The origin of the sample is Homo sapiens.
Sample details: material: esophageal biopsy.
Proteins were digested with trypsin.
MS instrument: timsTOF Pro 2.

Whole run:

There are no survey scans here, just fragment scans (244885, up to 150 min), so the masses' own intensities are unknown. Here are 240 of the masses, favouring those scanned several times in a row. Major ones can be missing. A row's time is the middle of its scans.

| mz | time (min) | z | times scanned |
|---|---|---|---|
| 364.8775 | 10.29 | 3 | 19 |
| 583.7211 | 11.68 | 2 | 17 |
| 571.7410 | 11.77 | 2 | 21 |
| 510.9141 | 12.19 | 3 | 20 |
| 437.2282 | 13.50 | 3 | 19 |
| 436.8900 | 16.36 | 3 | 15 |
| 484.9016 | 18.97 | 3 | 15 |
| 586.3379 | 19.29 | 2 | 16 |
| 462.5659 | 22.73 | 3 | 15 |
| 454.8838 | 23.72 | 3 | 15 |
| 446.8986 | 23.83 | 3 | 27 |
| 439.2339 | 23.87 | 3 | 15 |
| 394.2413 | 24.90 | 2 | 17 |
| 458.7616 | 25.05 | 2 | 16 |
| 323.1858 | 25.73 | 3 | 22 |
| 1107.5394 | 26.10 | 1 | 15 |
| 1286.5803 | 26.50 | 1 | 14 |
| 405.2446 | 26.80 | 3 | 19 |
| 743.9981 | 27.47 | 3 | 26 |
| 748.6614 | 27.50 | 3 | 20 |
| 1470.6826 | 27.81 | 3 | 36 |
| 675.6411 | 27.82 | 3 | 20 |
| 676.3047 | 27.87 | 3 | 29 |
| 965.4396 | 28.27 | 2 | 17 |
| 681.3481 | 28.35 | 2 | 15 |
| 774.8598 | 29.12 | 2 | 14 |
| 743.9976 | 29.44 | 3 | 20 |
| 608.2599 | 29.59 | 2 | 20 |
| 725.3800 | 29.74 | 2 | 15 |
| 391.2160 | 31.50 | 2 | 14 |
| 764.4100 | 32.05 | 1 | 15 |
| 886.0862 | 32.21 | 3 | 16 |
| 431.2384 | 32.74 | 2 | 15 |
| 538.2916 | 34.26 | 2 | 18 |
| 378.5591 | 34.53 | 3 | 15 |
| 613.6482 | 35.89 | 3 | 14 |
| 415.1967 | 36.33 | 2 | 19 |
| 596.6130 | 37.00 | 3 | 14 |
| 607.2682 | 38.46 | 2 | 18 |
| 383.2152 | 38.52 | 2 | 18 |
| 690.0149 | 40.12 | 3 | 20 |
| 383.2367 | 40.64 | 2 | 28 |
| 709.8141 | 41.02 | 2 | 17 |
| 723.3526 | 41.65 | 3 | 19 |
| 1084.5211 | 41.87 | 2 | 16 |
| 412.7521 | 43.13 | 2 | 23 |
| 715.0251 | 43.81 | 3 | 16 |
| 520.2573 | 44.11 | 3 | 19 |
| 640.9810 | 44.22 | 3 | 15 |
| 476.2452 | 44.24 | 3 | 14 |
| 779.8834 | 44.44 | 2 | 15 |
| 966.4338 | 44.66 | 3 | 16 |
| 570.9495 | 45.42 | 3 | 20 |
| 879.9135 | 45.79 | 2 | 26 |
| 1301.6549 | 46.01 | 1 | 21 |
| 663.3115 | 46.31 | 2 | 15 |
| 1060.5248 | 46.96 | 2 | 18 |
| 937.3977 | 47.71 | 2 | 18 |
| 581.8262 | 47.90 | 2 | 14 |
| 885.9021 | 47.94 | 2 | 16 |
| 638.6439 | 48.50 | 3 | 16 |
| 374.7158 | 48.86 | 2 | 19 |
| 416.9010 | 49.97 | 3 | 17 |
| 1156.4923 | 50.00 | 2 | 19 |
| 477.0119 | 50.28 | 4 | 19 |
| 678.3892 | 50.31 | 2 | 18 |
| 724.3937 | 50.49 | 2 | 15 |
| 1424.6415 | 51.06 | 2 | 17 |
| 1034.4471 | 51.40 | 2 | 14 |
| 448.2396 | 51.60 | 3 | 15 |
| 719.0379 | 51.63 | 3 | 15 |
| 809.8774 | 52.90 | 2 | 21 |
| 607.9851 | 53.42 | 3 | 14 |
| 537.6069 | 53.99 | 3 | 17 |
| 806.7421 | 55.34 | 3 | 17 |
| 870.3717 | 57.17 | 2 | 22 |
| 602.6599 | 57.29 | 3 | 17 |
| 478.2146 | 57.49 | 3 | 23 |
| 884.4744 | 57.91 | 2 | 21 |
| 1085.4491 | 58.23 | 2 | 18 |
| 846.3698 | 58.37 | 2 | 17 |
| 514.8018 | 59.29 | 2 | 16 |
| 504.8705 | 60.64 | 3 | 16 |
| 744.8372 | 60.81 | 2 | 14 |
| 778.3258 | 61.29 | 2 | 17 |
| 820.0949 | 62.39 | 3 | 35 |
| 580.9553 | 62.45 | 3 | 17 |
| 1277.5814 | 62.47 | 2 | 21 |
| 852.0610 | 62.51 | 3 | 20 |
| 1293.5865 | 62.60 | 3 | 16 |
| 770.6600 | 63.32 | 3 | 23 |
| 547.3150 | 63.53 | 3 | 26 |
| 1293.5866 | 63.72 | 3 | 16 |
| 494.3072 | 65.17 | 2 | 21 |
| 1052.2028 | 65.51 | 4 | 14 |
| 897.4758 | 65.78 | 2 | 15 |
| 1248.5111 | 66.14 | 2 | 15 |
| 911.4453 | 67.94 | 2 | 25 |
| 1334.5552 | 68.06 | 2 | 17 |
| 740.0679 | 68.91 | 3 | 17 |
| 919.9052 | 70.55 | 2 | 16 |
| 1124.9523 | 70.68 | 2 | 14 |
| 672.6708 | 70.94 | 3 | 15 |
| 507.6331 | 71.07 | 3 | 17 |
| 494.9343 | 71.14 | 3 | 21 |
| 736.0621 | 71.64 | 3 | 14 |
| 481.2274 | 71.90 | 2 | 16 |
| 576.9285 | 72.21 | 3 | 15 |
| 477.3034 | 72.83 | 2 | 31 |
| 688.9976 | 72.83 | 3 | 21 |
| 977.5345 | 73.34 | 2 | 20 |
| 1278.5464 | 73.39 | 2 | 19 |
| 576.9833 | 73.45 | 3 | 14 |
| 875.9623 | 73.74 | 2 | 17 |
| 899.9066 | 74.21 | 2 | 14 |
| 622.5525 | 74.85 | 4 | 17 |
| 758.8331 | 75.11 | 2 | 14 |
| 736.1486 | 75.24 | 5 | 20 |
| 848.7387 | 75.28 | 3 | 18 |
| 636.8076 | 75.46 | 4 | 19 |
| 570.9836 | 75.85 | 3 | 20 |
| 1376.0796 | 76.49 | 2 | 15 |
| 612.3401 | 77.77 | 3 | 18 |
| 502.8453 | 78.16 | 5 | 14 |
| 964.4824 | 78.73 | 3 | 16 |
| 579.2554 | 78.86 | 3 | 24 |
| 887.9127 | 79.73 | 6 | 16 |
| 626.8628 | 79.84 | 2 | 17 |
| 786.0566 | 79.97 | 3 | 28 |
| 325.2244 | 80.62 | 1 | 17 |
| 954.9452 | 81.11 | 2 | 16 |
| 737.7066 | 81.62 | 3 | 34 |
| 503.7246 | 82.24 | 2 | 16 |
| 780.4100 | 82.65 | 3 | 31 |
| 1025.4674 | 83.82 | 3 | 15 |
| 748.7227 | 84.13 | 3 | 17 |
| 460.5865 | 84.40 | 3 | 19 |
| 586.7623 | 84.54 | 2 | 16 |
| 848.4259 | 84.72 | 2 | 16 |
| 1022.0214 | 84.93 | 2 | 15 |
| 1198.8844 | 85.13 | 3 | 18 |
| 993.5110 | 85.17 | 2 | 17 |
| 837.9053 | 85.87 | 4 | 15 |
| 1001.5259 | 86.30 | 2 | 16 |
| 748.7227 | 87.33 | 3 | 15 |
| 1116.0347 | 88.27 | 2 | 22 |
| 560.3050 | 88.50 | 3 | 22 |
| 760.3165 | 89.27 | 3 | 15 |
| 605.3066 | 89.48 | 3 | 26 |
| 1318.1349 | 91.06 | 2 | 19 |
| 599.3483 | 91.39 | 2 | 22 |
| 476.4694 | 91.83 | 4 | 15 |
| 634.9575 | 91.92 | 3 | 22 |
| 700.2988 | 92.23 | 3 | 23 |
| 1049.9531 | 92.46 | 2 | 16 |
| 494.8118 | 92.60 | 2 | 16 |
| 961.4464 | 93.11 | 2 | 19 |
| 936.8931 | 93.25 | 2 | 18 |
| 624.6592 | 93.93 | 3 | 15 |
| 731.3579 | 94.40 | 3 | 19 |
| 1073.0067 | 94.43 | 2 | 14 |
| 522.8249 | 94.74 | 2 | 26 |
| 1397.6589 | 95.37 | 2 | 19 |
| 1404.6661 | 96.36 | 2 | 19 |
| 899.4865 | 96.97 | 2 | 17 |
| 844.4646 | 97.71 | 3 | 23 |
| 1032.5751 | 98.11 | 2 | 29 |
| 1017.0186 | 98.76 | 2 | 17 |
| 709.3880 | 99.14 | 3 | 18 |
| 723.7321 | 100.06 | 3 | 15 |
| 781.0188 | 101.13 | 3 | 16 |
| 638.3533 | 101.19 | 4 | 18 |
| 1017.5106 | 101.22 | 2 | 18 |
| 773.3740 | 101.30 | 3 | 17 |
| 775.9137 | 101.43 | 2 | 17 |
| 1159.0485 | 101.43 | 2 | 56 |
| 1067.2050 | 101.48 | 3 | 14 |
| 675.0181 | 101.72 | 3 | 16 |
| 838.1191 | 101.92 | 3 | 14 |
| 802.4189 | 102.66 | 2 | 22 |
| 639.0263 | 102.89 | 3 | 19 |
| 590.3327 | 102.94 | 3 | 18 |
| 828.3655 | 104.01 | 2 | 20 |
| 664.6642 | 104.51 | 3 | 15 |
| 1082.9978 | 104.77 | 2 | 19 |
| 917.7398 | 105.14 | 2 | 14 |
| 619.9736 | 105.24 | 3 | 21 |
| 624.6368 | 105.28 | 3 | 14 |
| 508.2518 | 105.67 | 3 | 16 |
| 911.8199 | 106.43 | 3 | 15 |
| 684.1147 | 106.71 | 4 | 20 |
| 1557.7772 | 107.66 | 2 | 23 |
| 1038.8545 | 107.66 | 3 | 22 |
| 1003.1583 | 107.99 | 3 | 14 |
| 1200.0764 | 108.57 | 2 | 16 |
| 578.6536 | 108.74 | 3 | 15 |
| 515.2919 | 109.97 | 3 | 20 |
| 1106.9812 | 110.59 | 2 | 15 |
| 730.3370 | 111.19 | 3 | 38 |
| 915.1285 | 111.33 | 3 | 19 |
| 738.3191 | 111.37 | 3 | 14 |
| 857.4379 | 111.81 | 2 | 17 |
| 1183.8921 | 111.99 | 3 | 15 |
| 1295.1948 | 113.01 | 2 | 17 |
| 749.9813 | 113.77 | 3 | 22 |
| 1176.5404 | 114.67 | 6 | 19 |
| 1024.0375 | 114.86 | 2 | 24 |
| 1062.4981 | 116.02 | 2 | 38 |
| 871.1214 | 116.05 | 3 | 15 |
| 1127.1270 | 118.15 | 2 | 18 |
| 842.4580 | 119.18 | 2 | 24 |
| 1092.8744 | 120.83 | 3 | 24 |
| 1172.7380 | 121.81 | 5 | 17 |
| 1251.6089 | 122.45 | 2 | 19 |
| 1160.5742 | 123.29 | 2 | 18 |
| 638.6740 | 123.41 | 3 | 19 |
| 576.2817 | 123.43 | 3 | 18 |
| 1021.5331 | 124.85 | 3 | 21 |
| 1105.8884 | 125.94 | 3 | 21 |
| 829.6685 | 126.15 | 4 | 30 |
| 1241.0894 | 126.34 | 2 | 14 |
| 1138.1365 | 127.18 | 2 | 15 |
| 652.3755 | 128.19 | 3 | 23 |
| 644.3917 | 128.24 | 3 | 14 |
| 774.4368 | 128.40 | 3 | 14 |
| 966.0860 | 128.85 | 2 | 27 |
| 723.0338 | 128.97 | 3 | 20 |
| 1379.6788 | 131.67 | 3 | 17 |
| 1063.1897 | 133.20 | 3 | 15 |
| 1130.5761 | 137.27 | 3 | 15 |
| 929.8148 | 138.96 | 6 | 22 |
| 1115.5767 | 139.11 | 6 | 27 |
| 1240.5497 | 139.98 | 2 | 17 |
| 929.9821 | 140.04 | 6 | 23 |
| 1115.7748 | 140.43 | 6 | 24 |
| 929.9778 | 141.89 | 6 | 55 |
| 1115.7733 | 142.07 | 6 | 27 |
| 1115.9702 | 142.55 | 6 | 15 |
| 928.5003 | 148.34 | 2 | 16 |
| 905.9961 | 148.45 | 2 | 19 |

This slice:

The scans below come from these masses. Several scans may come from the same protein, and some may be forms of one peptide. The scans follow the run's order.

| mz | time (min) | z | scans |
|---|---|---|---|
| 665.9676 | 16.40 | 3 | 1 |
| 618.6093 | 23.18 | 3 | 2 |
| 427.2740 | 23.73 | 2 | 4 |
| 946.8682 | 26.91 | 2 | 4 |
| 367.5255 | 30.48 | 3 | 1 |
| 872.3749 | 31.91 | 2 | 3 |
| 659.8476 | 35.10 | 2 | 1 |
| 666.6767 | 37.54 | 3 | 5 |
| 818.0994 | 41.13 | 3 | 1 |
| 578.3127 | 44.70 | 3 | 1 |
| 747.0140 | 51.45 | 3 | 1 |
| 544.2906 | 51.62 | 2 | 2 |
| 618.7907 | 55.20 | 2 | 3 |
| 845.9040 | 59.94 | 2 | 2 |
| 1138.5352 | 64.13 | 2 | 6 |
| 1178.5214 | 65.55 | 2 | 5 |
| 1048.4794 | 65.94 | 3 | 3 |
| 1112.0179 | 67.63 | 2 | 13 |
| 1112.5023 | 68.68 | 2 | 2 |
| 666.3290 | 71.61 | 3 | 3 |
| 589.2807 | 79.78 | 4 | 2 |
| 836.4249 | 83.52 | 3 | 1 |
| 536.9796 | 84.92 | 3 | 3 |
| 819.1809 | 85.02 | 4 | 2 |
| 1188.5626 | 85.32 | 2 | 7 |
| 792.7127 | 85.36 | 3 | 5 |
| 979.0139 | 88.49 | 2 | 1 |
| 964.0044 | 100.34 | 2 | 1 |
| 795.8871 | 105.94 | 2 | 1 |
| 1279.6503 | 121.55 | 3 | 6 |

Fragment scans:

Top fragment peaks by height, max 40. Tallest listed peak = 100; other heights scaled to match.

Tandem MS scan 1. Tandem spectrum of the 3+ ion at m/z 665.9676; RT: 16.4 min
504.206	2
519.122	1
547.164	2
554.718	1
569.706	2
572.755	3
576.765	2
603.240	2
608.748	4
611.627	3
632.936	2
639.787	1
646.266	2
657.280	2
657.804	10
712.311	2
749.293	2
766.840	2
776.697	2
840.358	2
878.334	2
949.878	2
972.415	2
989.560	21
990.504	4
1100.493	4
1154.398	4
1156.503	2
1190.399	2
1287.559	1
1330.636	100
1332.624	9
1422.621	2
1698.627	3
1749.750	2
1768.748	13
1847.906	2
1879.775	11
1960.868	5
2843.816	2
Peak annotations: 603.240 = y10-NH3^2+; 646.266 = y11-H2O^2+; 749.293 = y6; 766.840 = y13-H2O^2+; 840.358 = y14-H2O^2+; 878.334 = y7; 1422.621 = y12; 1768.748 = y15; 1879.775 = y16-NH3
Ranked matches:
1) VQAM[Oxidation]QISSEKEEDDNEK	highly likely, 90%

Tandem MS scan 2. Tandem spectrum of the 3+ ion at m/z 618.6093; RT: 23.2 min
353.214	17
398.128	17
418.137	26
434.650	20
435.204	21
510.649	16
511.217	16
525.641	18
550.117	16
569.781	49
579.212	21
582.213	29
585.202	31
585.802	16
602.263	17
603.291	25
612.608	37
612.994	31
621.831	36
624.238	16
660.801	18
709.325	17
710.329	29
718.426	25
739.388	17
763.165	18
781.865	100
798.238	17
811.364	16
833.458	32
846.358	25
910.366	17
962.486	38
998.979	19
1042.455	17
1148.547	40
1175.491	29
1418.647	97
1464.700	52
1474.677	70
Peak annotations: 603.291 = y12^2+; 612.608 = parent-H2O^3+; 660.801 = y13^2+; 709.325 = y14^2+; 718.426 = y7; 833.458 = y8; 962.486 = y9; 1148.547 = y11; 1474.677 = y15
Ranked matches:
1) YESGPDGGEEDGTGSLKR	highly likely, 90%

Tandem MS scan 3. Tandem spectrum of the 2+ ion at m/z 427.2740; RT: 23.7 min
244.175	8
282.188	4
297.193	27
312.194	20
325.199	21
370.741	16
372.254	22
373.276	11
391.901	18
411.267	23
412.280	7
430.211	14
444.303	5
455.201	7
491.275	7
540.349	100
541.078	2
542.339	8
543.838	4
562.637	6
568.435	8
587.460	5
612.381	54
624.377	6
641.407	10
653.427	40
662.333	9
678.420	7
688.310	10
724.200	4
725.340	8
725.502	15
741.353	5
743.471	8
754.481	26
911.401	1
Peak annotations: 297.193 = int. PAK; 372.254 = y3; 411.267 = b4; 540.349 = y5; 653.427 = y6; 754.481 = y7
Ranked matches:
1) VTLPAKPK	almost certain, 98%

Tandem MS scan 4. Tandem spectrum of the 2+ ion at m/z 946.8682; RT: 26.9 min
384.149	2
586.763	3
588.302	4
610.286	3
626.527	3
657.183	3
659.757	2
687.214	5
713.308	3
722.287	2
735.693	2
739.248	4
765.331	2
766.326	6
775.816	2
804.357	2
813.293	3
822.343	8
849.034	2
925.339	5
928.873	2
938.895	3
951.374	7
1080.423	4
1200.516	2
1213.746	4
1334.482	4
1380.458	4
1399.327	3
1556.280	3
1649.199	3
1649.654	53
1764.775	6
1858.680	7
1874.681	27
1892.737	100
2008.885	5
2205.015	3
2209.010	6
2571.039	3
Peak annotations: 765.331 = y9; 822.343 = y10; 925.339 = b8-NH3; 951.374 = y11; 1080.423 = y12; 1649.654 = y17; 1892.737 = parent
Ranked matches:
1) QDPGDNWEEGGGGGGGM[Oxidation]EK	highly likely, 90%

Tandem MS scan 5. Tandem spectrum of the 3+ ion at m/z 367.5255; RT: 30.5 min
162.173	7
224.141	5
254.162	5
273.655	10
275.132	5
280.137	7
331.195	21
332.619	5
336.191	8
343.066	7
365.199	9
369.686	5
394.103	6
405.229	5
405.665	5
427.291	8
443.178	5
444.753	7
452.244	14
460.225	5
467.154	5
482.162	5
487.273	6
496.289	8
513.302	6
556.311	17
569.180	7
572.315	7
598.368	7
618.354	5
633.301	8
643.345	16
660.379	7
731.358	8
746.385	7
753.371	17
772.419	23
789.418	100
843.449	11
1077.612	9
Peak annotations: 643.345 = y5-NH3; 660.379 = y5; 789.418 = y6
Ranked matches:
1) [Gln->pyro-Glu]-QTVEDEKLR	more likely than not, 65%

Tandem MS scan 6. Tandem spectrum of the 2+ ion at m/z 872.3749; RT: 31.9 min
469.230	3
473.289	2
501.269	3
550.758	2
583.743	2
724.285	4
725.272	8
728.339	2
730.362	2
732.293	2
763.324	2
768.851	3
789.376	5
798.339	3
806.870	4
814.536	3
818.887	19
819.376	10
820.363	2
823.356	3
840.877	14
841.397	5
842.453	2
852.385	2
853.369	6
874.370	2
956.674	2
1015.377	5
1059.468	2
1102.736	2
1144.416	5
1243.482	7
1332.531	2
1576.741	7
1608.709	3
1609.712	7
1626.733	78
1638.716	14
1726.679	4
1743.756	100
Peak annotations: 501.269 = b6; 724.285 = y6; 763.324 = y14-H2O^2+; 1015.377 = y8; 1059.468 = b11-H2O; 1144.416 = y9; 1243.482 = y10
Ranked matches:
1) ISGGSVVEM[Dioxidation]QGDEM[Oxidation]TR	about even, 40%

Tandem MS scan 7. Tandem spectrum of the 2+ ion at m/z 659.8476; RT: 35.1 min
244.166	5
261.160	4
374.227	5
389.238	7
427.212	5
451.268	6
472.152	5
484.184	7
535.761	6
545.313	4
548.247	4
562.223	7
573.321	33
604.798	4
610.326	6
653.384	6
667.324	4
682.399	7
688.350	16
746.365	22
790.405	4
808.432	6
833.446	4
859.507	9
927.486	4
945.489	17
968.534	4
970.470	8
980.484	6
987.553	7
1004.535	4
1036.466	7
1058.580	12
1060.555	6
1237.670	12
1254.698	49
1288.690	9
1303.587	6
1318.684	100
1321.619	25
Peak annotations: 389.238 = y3; 573.321 = y5; 688.350 = y6; 746.365 = b6; 927.486 = y8-H2O; 945.489 = y8; 1058.580 = y9; 1318.684 = parent
Ranked matches:
1) M[Oxidation]LIEKDPSLEK	almost certain, 99%

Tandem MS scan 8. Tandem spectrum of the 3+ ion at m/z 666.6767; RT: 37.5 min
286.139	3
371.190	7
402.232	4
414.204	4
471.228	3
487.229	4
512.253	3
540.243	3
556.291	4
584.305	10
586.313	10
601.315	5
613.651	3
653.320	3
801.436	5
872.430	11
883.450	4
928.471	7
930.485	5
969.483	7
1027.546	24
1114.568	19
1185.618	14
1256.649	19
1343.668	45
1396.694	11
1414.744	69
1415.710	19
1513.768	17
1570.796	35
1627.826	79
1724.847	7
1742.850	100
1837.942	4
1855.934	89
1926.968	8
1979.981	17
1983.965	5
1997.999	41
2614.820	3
Peak annotations: 286.139 = int. LDG; 371.190 = b4; 402.232 = y4; 584.305 = b7; 586.313 = y6; 801.436 = y8; 928.471 = y20^2+; 930.485 = y9; 1027.546 = y10; 1114.568 = y11; 1185.618 = y12; 1256.649 = y13; 1343.668 = y14; 1396.694 = y15-H2O; 1513.768 = y16; 1570.796 = y17; 1627.826 = y18; 1724.847 = y19-H2O; 1742.850 = y19; 1837.942 = y20-H2O; 1855.934 = y20; 1926.968 = y21; 1997.999 = parent
Ranked matches:
1) AALDGGVASAASPESKPSPGTK	almost certain, 99%

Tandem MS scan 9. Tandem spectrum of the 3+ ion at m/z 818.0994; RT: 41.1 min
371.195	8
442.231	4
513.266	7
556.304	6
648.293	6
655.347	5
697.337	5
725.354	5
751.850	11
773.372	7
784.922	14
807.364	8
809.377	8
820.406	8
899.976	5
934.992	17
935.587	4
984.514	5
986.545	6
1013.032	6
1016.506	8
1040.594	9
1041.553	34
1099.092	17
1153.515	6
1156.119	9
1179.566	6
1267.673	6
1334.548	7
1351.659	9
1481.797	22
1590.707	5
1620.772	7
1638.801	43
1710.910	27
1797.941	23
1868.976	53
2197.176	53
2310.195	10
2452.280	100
Against scan 8, this peptide measures about 454.27 Da heavier. Shared peaks include that scan's b4. Shifted by that mass: scan 8's y6 to 1040.594 (y10 here), y10 to 1481.797 (y14 here), y13 to 1710.910 (y17 here), y14 to 1797.941 (y18 here), y20 to 2310.195 (y24 here).
Peak annotations: 371.195 = b4; 442.231 = int. PESK; 655.347 = b8; 784.922 = y15^2+; 934.992 = y19^2+; 984.514 = y20^2+; 1013.032 = y21^2+; 1040.594 = y10; 1041.553 = y22^2+; 1179.566 = b14-H2O; 1481.797 = y14; 1710.910 = y17; 1797.941 = y18; 1868.976 = y19; 2310.195 = y24; 2452.280 = parent
Ranked matches:
1) AALDGGVASAASPESKPSPGTKGQLR	highly likely, 90%

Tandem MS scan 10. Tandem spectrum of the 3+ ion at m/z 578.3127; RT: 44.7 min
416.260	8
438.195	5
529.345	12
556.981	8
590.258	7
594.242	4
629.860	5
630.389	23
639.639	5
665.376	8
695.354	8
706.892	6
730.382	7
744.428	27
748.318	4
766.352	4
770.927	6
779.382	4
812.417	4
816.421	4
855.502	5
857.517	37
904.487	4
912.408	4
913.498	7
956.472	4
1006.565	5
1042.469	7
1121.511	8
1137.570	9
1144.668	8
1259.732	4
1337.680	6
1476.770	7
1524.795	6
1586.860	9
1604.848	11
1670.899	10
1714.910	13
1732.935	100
Peak annotations: 416.260 = y3; 529.345 = y4; 556.981 = parent-CH4SO^3+; 590.258 = b5; 629.860 = y11^2+; 630.389 = y5; 665.376 = y12^2+; 706.892 = b13-H2O^2+; 730.382 = y13-NH3^2+; 744.428 = y6; 748.318 = b7; 857.517 = y7; 1476.770 = y13; 1604.848 = y14; 1732.935 = parent
Ranked matches:
1) KQM[Oxidation]ADTGKLNTLLQR	almost certain, 99%

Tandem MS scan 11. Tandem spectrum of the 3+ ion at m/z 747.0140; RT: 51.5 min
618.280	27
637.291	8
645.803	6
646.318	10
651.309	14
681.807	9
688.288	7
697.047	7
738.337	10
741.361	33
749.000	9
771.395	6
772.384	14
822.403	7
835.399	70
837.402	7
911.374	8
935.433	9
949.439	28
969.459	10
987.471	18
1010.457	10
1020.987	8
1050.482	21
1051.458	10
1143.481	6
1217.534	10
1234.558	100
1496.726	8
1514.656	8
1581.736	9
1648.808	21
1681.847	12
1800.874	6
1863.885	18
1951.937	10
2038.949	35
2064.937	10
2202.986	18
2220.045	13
Peak annotations: 618.280 = y11-NH3^2+; 651.309 = y6; 681.807 = y12-H2O^2+; 738.337 = y7; 771.395 = y8-CH4SO; 772.384 = b7; 835.399 = y8; 949.439 = y9; 969.459 = b9-H2O; 987.471 = b9; 1050.482 = y10; 1234.558 = y11-H2O
Ranked matches:
1) QLNSESLSQW[Oxidation]TNPSTM[Oxidation]ANAK	about even, 40%

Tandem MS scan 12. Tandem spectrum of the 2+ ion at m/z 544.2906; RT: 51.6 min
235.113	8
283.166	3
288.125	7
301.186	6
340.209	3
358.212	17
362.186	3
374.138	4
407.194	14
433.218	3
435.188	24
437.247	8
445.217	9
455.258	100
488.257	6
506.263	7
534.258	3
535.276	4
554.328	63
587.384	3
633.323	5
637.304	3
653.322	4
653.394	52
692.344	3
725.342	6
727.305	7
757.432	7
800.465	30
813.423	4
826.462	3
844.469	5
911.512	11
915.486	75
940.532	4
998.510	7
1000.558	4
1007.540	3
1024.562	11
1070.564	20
Peak annotations: 301.186 = y3; 358.212 = y4; 407.194 = a4; 435.188 = b4; 455.258 = y5; 506.263 = a5; 534.258 = b5; 554.328 = y6; 633.323 = b6; 653.394 = y7; 800.465 = y8; 915.486 = y9
Ranked matches:
1) ATDFVVPGPGK	almost certain, 99%

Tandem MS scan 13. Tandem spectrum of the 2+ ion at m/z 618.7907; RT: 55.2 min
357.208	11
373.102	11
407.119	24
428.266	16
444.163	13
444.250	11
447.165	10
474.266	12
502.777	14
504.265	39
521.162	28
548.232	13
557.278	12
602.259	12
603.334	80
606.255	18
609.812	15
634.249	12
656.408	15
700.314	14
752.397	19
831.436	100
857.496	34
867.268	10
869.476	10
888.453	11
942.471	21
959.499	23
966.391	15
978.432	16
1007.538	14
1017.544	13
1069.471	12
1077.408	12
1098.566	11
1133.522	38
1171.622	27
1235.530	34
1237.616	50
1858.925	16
Peak annotations: 357.208 = y3-H2O; 407.119 = int. M[Dioxidation]QD; 504.265 = y4; 521.162 = b4; 603.334 = y5; 606.255 = a5; 634.249 = b5; 831.436 = y7; 942.471 = y8-NH3; 959.499 = y8
Ranked matches:
1) NM[Dioxidation]QDLVEDLK	highly likely, 85%

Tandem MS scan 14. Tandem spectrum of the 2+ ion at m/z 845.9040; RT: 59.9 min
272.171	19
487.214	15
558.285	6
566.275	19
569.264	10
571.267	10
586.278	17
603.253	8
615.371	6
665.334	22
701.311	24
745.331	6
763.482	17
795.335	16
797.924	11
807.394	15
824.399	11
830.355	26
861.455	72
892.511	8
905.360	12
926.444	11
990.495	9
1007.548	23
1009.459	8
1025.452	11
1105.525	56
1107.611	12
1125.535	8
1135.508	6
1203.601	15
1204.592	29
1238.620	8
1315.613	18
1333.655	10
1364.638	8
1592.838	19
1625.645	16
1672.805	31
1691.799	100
Peak annotations: 272.171 = y2; 487.214 = b5; 558.285 = a6; 566.275 = y4; 586.278 = b6; 665.334 = y5; 701.311 = b7; 763.482 = y7-H3PO4; 830.355 = b8; 861.455 = y7; 892.511 = y8-H3PO4; 990.495 = y8; 1007.548 = y9-H3PO4; 1105.525 = y9; 1125.535 = b11; 1204.592 = y10; 1238.620 = b12; 1315.613 = y11-NH3
Ranked matches:
1) TEGAQVDEPVVIT[Phospho]PR	almost certain, 98%

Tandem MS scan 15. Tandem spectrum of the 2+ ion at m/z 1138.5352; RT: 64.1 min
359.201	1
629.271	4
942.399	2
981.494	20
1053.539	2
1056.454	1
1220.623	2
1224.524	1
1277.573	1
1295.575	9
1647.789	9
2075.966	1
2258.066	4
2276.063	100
Peak annotations: 359.201 = y3; 629.271 = b6; 942.399 = b9; 981.494 = y9; 1056.454 = b11; 1220.623 = y12; 1224.524 = b13; 1277.573 = b14-H2O; 1295.575 = b14; 1647.789 = y17; 2075.966 = y21; 2276.063 = parent
Ranked matches:
1) EAEGELPESGGPAAPPDAELSPR	highly likely, 90%

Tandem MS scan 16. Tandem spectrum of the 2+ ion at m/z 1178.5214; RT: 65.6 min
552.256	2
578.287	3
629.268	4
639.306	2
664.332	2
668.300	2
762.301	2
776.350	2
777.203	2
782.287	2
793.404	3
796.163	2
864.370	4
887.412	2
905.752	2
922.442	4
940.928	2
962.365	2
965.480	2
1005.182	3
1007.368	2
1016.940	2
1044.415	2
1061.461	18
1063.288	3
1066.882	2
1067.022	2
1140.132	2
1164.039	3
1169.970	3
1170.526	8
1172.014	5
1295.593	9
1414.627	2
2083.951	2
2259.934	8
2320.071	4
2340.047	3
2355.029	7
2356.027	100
Compared with scan 15, this peptide measures about 79.97 Da heavier. Shared peaks include that scan's b6 and b14. Shifted by that mass: scan 15's y9 to 1061.461.
Peak annotations: 552.256 = y4; 629.268 = b6; 864.370 = y17^2+; 1044.415 = y9-NH3; 1061.461 = y9; 1295.593 = b14; 1414.627 = y14; 2083.951 = b22-H3PO4; 2356.027 = parent
Ranked matches:
1) EAEGELPESGGPAAPPDAELS[Phospho]PR	about even, 55%

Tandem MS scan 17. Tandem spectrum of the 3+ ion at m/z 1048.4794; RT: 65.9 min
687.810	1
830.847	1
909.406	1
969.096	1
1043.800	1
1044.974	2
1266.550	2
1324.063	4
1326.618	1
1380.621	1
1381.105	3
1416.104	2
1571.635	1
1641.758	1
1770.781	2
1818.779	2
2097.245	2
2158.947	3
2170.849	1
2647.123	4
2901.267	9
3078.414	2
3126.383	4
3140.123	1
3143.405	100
Peak annotations: 909.406 = y19^2+; 1266.550 = y26^2+; 1324.063 = y27^2+; 1326.618 = b13; 1380.621 = y28^2+; 1416.104 = y29^2+; 1641.758 = b16; 1770.781 = b17; 2158.947 = y23; 2647.123 = y27; 3143.405 = parent
Ranked matches:
1) LQAALDDEEAGGRPAM[Oxidation]EPGN[Deamidated]GSLDLGGDSAGR	about even, 40%

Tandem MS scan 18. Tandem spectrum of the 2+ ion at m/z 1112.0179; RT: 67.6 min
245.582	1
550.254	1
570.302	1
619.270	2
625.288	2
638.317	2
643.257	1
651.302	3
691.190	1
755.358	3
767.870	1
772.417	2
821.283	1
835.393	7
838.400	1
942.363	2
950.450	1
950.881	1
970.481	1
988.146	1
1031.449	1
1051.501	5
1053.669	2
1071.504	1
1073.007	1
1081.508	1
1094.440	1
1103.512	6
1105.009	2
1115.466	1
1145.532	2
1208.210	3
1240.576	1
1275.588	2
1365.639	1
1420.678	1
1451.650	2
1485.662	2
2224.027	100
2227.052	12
Peak annotations: 651.302 = y6; 755.358 = b7-NH3; 835.393 = y8; 1103.512 = parent-NH3^2+; 1451.650 = y13
Ranked matches:
1) QLNSESLSQWTNPSTM[Oxidation]ANAK	about even, 60%

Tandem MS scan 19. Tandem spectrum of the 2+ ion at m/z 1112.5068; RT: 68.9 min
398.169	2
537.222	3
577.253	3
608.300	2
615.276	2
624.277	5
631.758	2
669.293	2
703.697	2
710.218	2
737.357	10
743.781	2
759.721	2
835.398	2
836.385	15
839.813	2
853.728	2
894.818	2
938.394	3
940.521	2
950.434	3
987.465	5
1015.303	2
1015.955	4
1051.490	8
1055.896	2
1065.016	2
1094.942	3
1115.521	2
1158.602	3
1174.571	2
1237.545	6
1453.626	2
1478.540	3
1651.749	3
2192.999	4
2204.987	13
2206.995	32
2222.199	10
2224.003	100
Peak annotations: none made
Ranked matches: not identified

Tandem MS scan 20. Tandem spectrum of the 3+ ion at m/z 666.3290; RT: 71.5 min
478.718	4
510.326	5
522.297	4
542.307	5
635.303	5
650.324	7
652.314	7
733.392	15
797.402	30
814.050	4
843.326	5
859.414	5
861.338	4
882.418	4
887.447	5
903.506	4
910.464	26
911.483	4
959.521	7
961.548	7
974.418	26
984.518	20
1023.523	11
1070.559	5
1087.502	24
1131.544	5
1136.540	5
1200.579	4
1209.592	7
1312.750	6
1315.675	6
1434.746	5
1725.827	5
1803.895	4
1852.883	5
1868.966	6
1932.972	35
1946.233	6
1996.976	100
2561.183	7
Peak annotations: 478.718 = b8-H2O^2+; 650.324 = y5; 733.392 = y6-CH4SO; 797.402 = y6; 843.326 = b7-H2O; 861.338 = b7; 910.464 = y7; 974.418 = b8; 1087.502 = b9; 1200.579 = b10; 1725.827 = y14; 1996.976 = parent
Ranked matches:
1) DRPM[Oxidation]EESLLLFEAM[Oxidation]RK	highly likely, 90%

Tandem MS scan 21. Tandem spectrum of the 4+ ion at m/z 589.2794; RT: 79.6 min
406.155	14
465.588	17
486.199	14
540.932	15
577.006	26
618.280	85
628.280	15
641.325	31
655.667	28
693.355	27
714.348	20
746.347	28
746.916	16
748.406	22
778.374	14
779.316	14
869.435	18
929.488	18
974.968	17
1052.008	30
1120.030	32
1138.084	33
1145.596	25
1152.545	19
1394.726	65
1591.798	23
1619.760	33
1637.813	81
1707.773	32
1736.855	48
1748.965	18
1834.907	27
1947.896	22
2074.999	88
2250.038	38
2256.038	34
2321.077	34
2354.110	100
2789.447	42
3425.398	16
Peak annotations: 655.667 = y16^3+; 714.348 = b12-NH3^2+; 1152.545 = y9; 1619.760 = y13-H2O; 1637.813 = y13; 1736.855 = y14; 2074.999 = y17-H2O; 2354.110 = parent
Ranked matches:
1) NM[Oxidation]QDLVEDLKNKYEDEINK	about even, 60%

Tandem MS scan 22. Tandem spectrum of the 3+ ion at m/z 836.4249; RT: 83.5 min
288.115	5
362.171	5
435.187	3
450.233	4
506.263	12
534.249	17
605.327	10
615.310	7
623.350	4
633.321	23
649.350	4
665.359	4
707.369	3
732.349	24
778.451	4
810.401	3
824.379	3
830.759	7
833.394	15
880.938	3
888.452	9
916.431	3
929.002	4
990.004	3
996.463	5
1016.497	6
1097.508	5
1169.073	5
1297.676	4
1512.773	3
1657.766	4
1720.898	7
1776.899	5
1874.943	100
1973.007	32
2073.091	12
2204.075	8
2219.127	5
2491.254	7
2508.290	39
Relative to scan 12, this peptide measures about 1419.69 Da heavier. The peaks in common include that scan's b4, b5 and b6. Moved by the same mass: scan 12's y3 to 1720.898 (y16 here), y5 to 1874.943 (y18 here), y7 to 2073.091 (y20 here).
Peak annotations: 288.115 = b3; 362.171 = int. DFV; 435.187 = b4; 506.263 = a5; 534.249 = b5; 605.327 = a6; 615.310 = b6-H2O; 633.321 = b6; 649.350 = b13^2+; 732.349 = y7; 830.759 = parent-NH3^3+; 833.394 = y8; 880.938 = y17-NH3^2+; 888.452 = b17^2+; 996.463 = y9; 1097.508 = y10; 1297.676 = b13; 1720.898 = y16; 1874.943 = y18; 2073.091 = y20
Ranked matches:
1) ATDFVVPGPGKVEITYTPSDGTQK	highly likely, 90%

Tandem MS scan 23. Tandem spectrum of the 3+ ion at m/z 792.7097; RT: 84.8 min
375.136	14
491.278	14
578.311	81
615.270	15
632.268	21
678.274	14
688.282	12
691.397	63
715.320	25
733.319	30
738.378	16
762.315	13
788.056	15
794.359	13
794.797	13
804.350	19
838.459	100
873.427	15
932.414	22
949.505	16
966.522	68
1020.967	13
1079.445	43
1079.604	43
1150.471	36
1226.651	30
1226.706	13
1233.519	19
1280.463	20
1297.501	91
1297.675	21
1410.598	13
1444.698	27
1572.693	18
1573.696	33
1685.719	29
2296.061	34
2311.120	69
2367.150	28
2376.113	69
Peak annotations: 491.278 = y5; 578.311 = y6; 632.268 = b6; 691.397 = y7; 733.319 = b7; 804.350 = b8; 838.459 = y8; 932.414 = b9; 949.505 = y9-NH3; 966.522 = y9; 1020.967 = y19-H2O^2+; 1079.604 = y10; 1233.519 = b12-CH4SO; 1297.501 = b12; 1410.598 = b13; 1444.698 = y13; 1685.719 = b15; 2376.113 = parent
Ranked matches:
1) VAM[Oxidation]QDATAQMAM[Dioxidation]LQFISSGLSK	less likely, 25%
2) VAM[Oxidation]QDATAQM[Dioxidation]AMLQFISSGLSK	less likely, 15%

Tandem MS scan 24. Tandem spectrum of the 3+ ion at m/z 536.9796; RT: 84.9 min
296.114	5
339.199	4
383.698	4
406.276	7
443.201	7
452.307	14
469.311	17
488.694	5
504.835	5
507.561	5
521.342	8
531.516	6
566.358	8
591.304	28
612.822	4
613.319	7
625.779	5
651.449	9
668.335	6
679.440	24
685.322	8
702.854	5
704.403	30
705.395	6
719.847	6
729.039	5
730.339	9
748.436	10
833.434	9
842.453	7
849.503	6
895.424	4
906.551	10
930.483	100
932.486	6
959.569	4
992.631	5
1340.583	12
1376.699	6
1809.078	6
Peak annotations: 339.199 = int. QPI; 469.311 = b4; 566.358 = b5; 591.304 = y5; 651.449 = a6; 679.440 = b6; 704.403 = y6; 748.436 = y13^2+; 833.434 = y7; 930.483 = y8
Ranked matches:
1) LKVQPIPELSELSR	almost certain, 99%

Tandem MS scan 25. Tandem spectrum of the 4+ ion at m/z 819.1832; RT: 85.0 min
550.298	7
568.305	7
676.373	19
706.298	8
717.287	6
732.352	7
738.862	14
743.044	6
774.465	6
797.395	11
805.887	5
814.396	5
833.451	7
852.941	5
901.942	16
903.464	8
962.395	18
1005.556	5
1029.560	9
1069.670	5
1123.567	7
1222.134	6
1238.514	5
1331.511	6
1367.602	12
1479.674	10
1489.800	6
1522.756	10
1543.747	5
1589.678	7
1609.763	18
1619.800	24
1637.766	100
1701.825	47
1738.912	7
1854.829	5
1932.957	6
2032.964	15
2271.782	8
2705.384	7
Peak annotations: 550.298 = b6-H2O; 568.305 = b6; 833.451 = b9; 901.942 = y17^2+; 1029.560 = b11; 1701.825 = y16; 2032.964 = y19
Ranked matches:
1) TAPVQAPPAPVIVTETPEPAM[Oxidation]TSGVYRPPGAR	about even, 60%

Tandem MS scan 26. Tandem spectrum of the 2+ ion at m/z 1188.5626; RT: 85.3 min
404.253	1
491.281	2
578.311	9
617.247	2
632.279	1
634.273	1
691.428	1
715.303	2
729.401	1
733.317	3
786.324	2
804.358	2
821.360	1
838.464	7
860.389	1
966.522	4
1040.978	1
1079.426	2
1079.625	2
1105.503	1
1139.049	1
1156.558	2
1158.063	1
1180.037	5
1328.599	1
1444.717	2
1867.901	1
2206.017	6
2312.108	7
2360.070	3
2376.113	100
Peak annotations: 404.253 = y4; 491.281 = y5; 578.311 = y6; 632.279 = b6; 715.303 = b7-H2O; 733.317 = b7; 804.358 = b8; 838.464 = y8; 966.522 = y9; 1079.625 = y10; 1139.049 = y21^2+; 1180.037 = parent-NH3^2+; 1444.717 = y13; 2206.017 = y20; 2376.113 = parent
Ranked matches:
1) VAM[Oxidation]QDATAQMAM[Dioxidation]LQFISSGLSK	about even, 45%
2) VAM[Oxidation]QDATAQM[Dioxidation]AMLQFISSGLSK	about even, 40%

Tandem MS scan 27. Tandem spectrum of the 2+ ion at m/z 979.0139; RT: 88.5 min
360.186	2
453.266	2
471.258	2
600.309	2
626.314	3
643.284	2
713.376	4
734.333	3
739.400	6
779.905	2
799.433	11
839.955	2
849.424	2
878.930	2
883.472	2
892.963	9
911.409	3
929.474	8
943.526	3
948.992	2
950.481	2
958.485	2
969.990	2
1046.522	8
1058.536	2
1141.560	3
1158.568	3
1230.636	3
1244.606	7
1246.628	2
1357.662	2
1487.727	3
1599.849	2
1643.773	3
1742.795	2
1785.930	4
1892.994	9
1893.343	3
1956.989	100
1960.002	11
Peak annotations: 471.258 = b4; 600.309 = b5; 713.376 = b6; 799.433 = y7; 969.990 = parent-H2O^2+; 1158.568 = b11; 1244.606 = y12; 1599.849 = y15; 1956.989 = parent
Ranked matches:
1) M[Oxidation]PLLELGGETTPPLSTER	highly likely, 90%

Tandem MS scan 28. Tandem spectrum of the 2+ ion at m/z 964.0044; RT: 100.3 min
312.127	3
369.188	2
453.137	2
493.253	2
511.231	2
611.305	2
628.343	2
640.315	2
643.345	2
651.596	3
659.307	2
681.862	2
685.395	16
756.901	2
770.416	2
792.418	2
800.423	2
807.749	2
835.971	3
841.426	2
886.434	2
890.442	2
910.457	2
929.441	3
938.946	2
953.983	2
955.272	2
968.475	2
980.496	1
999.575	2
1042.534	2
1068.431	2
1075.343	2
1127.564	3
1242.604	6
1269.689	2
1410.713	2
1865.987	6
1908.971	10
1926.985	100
Peak annotations: 640.315 = b6-H2O; 685.395 = y6; 800.423 = y7; 1042.534 = y9; 1127.564 = b10; 1242.604 = b11; 1269.689 = y11; 1926.985 = parent
Ranked matches:
1) WAASLENLLEDPEGVKR	highly likely, 90%

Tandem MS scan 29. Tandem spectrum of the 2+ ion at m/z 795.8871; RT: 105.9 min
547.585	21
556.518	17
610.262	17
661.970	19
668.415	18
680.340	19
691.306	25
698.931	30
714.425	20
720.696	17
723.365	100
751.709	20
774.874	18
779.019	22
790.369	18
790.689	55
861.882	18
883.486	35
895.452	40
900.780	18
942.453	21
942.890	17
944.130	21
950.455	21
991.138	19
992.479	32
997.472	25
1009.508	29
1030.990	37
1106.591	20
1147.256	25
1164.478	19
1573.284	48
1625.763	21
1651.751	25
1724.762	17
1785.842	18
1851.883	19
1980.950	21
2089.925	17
Peak annotations: none made
Ranked matches: unassigned

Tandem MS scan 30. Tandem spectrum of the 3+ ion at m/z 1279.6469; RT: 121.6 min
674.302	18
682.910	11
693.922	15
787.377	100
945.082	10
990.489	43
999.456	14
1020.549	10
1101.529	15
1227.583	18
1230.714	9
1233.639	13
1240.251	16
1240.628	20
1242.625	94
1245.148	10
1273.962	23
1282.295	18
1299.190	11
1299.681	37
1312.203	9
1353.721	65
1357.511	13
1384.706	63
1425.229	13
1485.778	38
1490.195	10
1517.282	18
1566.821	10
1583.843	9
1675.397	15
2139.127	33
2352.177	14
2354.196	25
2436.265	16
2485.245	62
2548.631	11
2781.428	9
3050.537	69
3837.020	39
Peak annotations: none made
Ranked matches: unknown

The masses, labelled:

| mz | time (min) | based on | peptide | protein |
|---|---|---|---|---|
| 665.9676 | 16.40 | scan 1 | VQAM[Oxidation]QISSEKEEDDNEK | CDV3 |
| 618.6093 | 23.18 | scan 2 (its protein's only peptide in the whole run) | YESGPDGGEEDGTGSLKR | KLC1 (rests on one peptide) |
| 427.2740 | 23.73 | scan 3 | VTLPAKPK | CRYBG1 |
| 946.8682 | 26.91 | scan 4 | QDPGDNWEEGGGGGGGM[Oxidation]EK | CDV3 |
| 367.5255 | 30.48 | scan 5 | [Gln->pyro-Glu]-QTVEDEKLR (uncertain) | HSPA2, if the peptide is right |
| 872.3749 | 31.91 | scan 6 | ISGGSVVEM[Dioxidation]QGDEM[Oxidation]TR (only a guess) | IDH1, if the peptide is right |
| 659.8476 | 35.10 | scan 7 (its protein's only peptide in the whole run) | M[Oxidation]LIEKDPSLEK | PPHLN1 (rests on one peptide) |
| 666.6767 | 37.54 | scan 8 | AALDGGVASAASPESKPSPGTK | CRYBG1 |
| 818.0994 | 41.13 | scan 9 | AALDGGVASAASPESKPSPGTKGQLR | CRYBG1 |
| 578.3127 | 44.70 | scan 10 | KQM[Oxidation]ADTGKLNTLLQR | HNRNPU |
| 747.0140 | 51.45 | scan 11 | QLNSESLSQW[Oxidation]TNPSTM[Oxidation]ANAK (only a guess) | SERPINB5, if the peptide is right |
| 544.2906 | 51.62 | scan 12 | ATDFVVPGPGK | IDH1 |
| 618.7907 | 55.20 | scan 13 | NM[Dioxidation]QDLVEDLK | KRT6C (or a close relative), a contaminant |
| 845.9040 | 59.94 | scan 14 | TEGAQVDEPVVIT[Phospho]PR | CRYBG1 |
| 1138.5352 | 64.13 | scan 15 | EAEGELPESGGPAAPPDAELSPR | CRYBG1 |
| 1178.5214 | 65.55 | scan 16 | EAEGELPESGGPAAPPDAELS[Phospho]PR (uncertain) | CRYBG1, if the peptide is right |
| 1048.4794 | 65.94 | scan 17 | LQAALDDEEAGGRPAM[Oxidation]EPGN[Deamidated]GSLDLGGDSAGR (only a guess) | HNRNPU, if the peptide is right |
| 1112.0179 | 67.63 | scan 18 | QLNSESLSQWTNPSTM[Oxidation]ANAK (uncertain) | SERPINB5, if the peptide is right |
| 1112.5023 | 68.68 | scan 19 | unlabelled | - |
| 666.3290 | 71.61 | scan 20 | DRPM[Oxidation]EESLLLFEAM[Oxidation]RK | QARS1 |
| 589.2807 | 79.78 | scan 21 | NM[Oxidation]QDLVEDLKNKYEDEINK (uncertain) | KRT6C (or a close relative), a contaminant, if the peptide is right |
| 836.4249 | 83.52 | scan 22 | ATDFVVPGPGKVEITYTPSDGTQK | IDH1 |
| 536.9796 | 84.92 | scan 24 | LKVQPIPELSELSR | MYO18A |
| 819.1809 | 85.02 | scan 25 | TAPVQAPPAPVIVTETPEPAM[Oxidation]TSGVYRPPGAR (uncertain) | CDV3, if the peptide is right |
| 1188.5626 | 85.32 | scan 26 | VAM[Oxidation]QDATAQMAM[Dioxidation]LQFISSGLSK (site uncertain) | ACO2 |
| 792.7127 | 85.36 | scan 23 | VAM[Oxidation]QDATAQMAM[Dioxidation]LQFISSGLSK (only a guess) | ACO2, if the peptide is right |
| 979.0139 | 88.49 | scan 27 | M[Oxidation]PLLELGGETTPPLSTER | CRYBG1 |
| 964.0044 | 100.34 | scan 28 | WAASLENLLEDPEGVKR | RGS10 |
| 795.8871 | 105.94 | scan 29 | unlabelled | - |
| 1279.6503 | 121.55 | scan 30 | unlabelled | - |

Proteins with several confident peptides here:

- Scans 1 and 4: 2 peptides of Protein CDV3 homolog (CDV3, Q9UKY7). These scans cover residues 100-116 and 118-136 of its 258 residues. Scan 25 may belong here too.
- Scans 3, 8, 9, 14, 15 and 27: 6 peptides of Beta/gamma crystallin domain-containing protein 1 (CRYBG1, Q9Y4K1). These scans cover residues 192-214, 385-399, 472-497, 639-646 and 923-940 of its 2131 residues. Scan 16 may belong here too.
- Scans 12 and 22: 2 peptides of Isocitrate dehydrogenase [NADP] cytoplasmic (IDH1, O75874). These scans cover residues 141-164 of its 414 residues. Scan 6 may belong here too.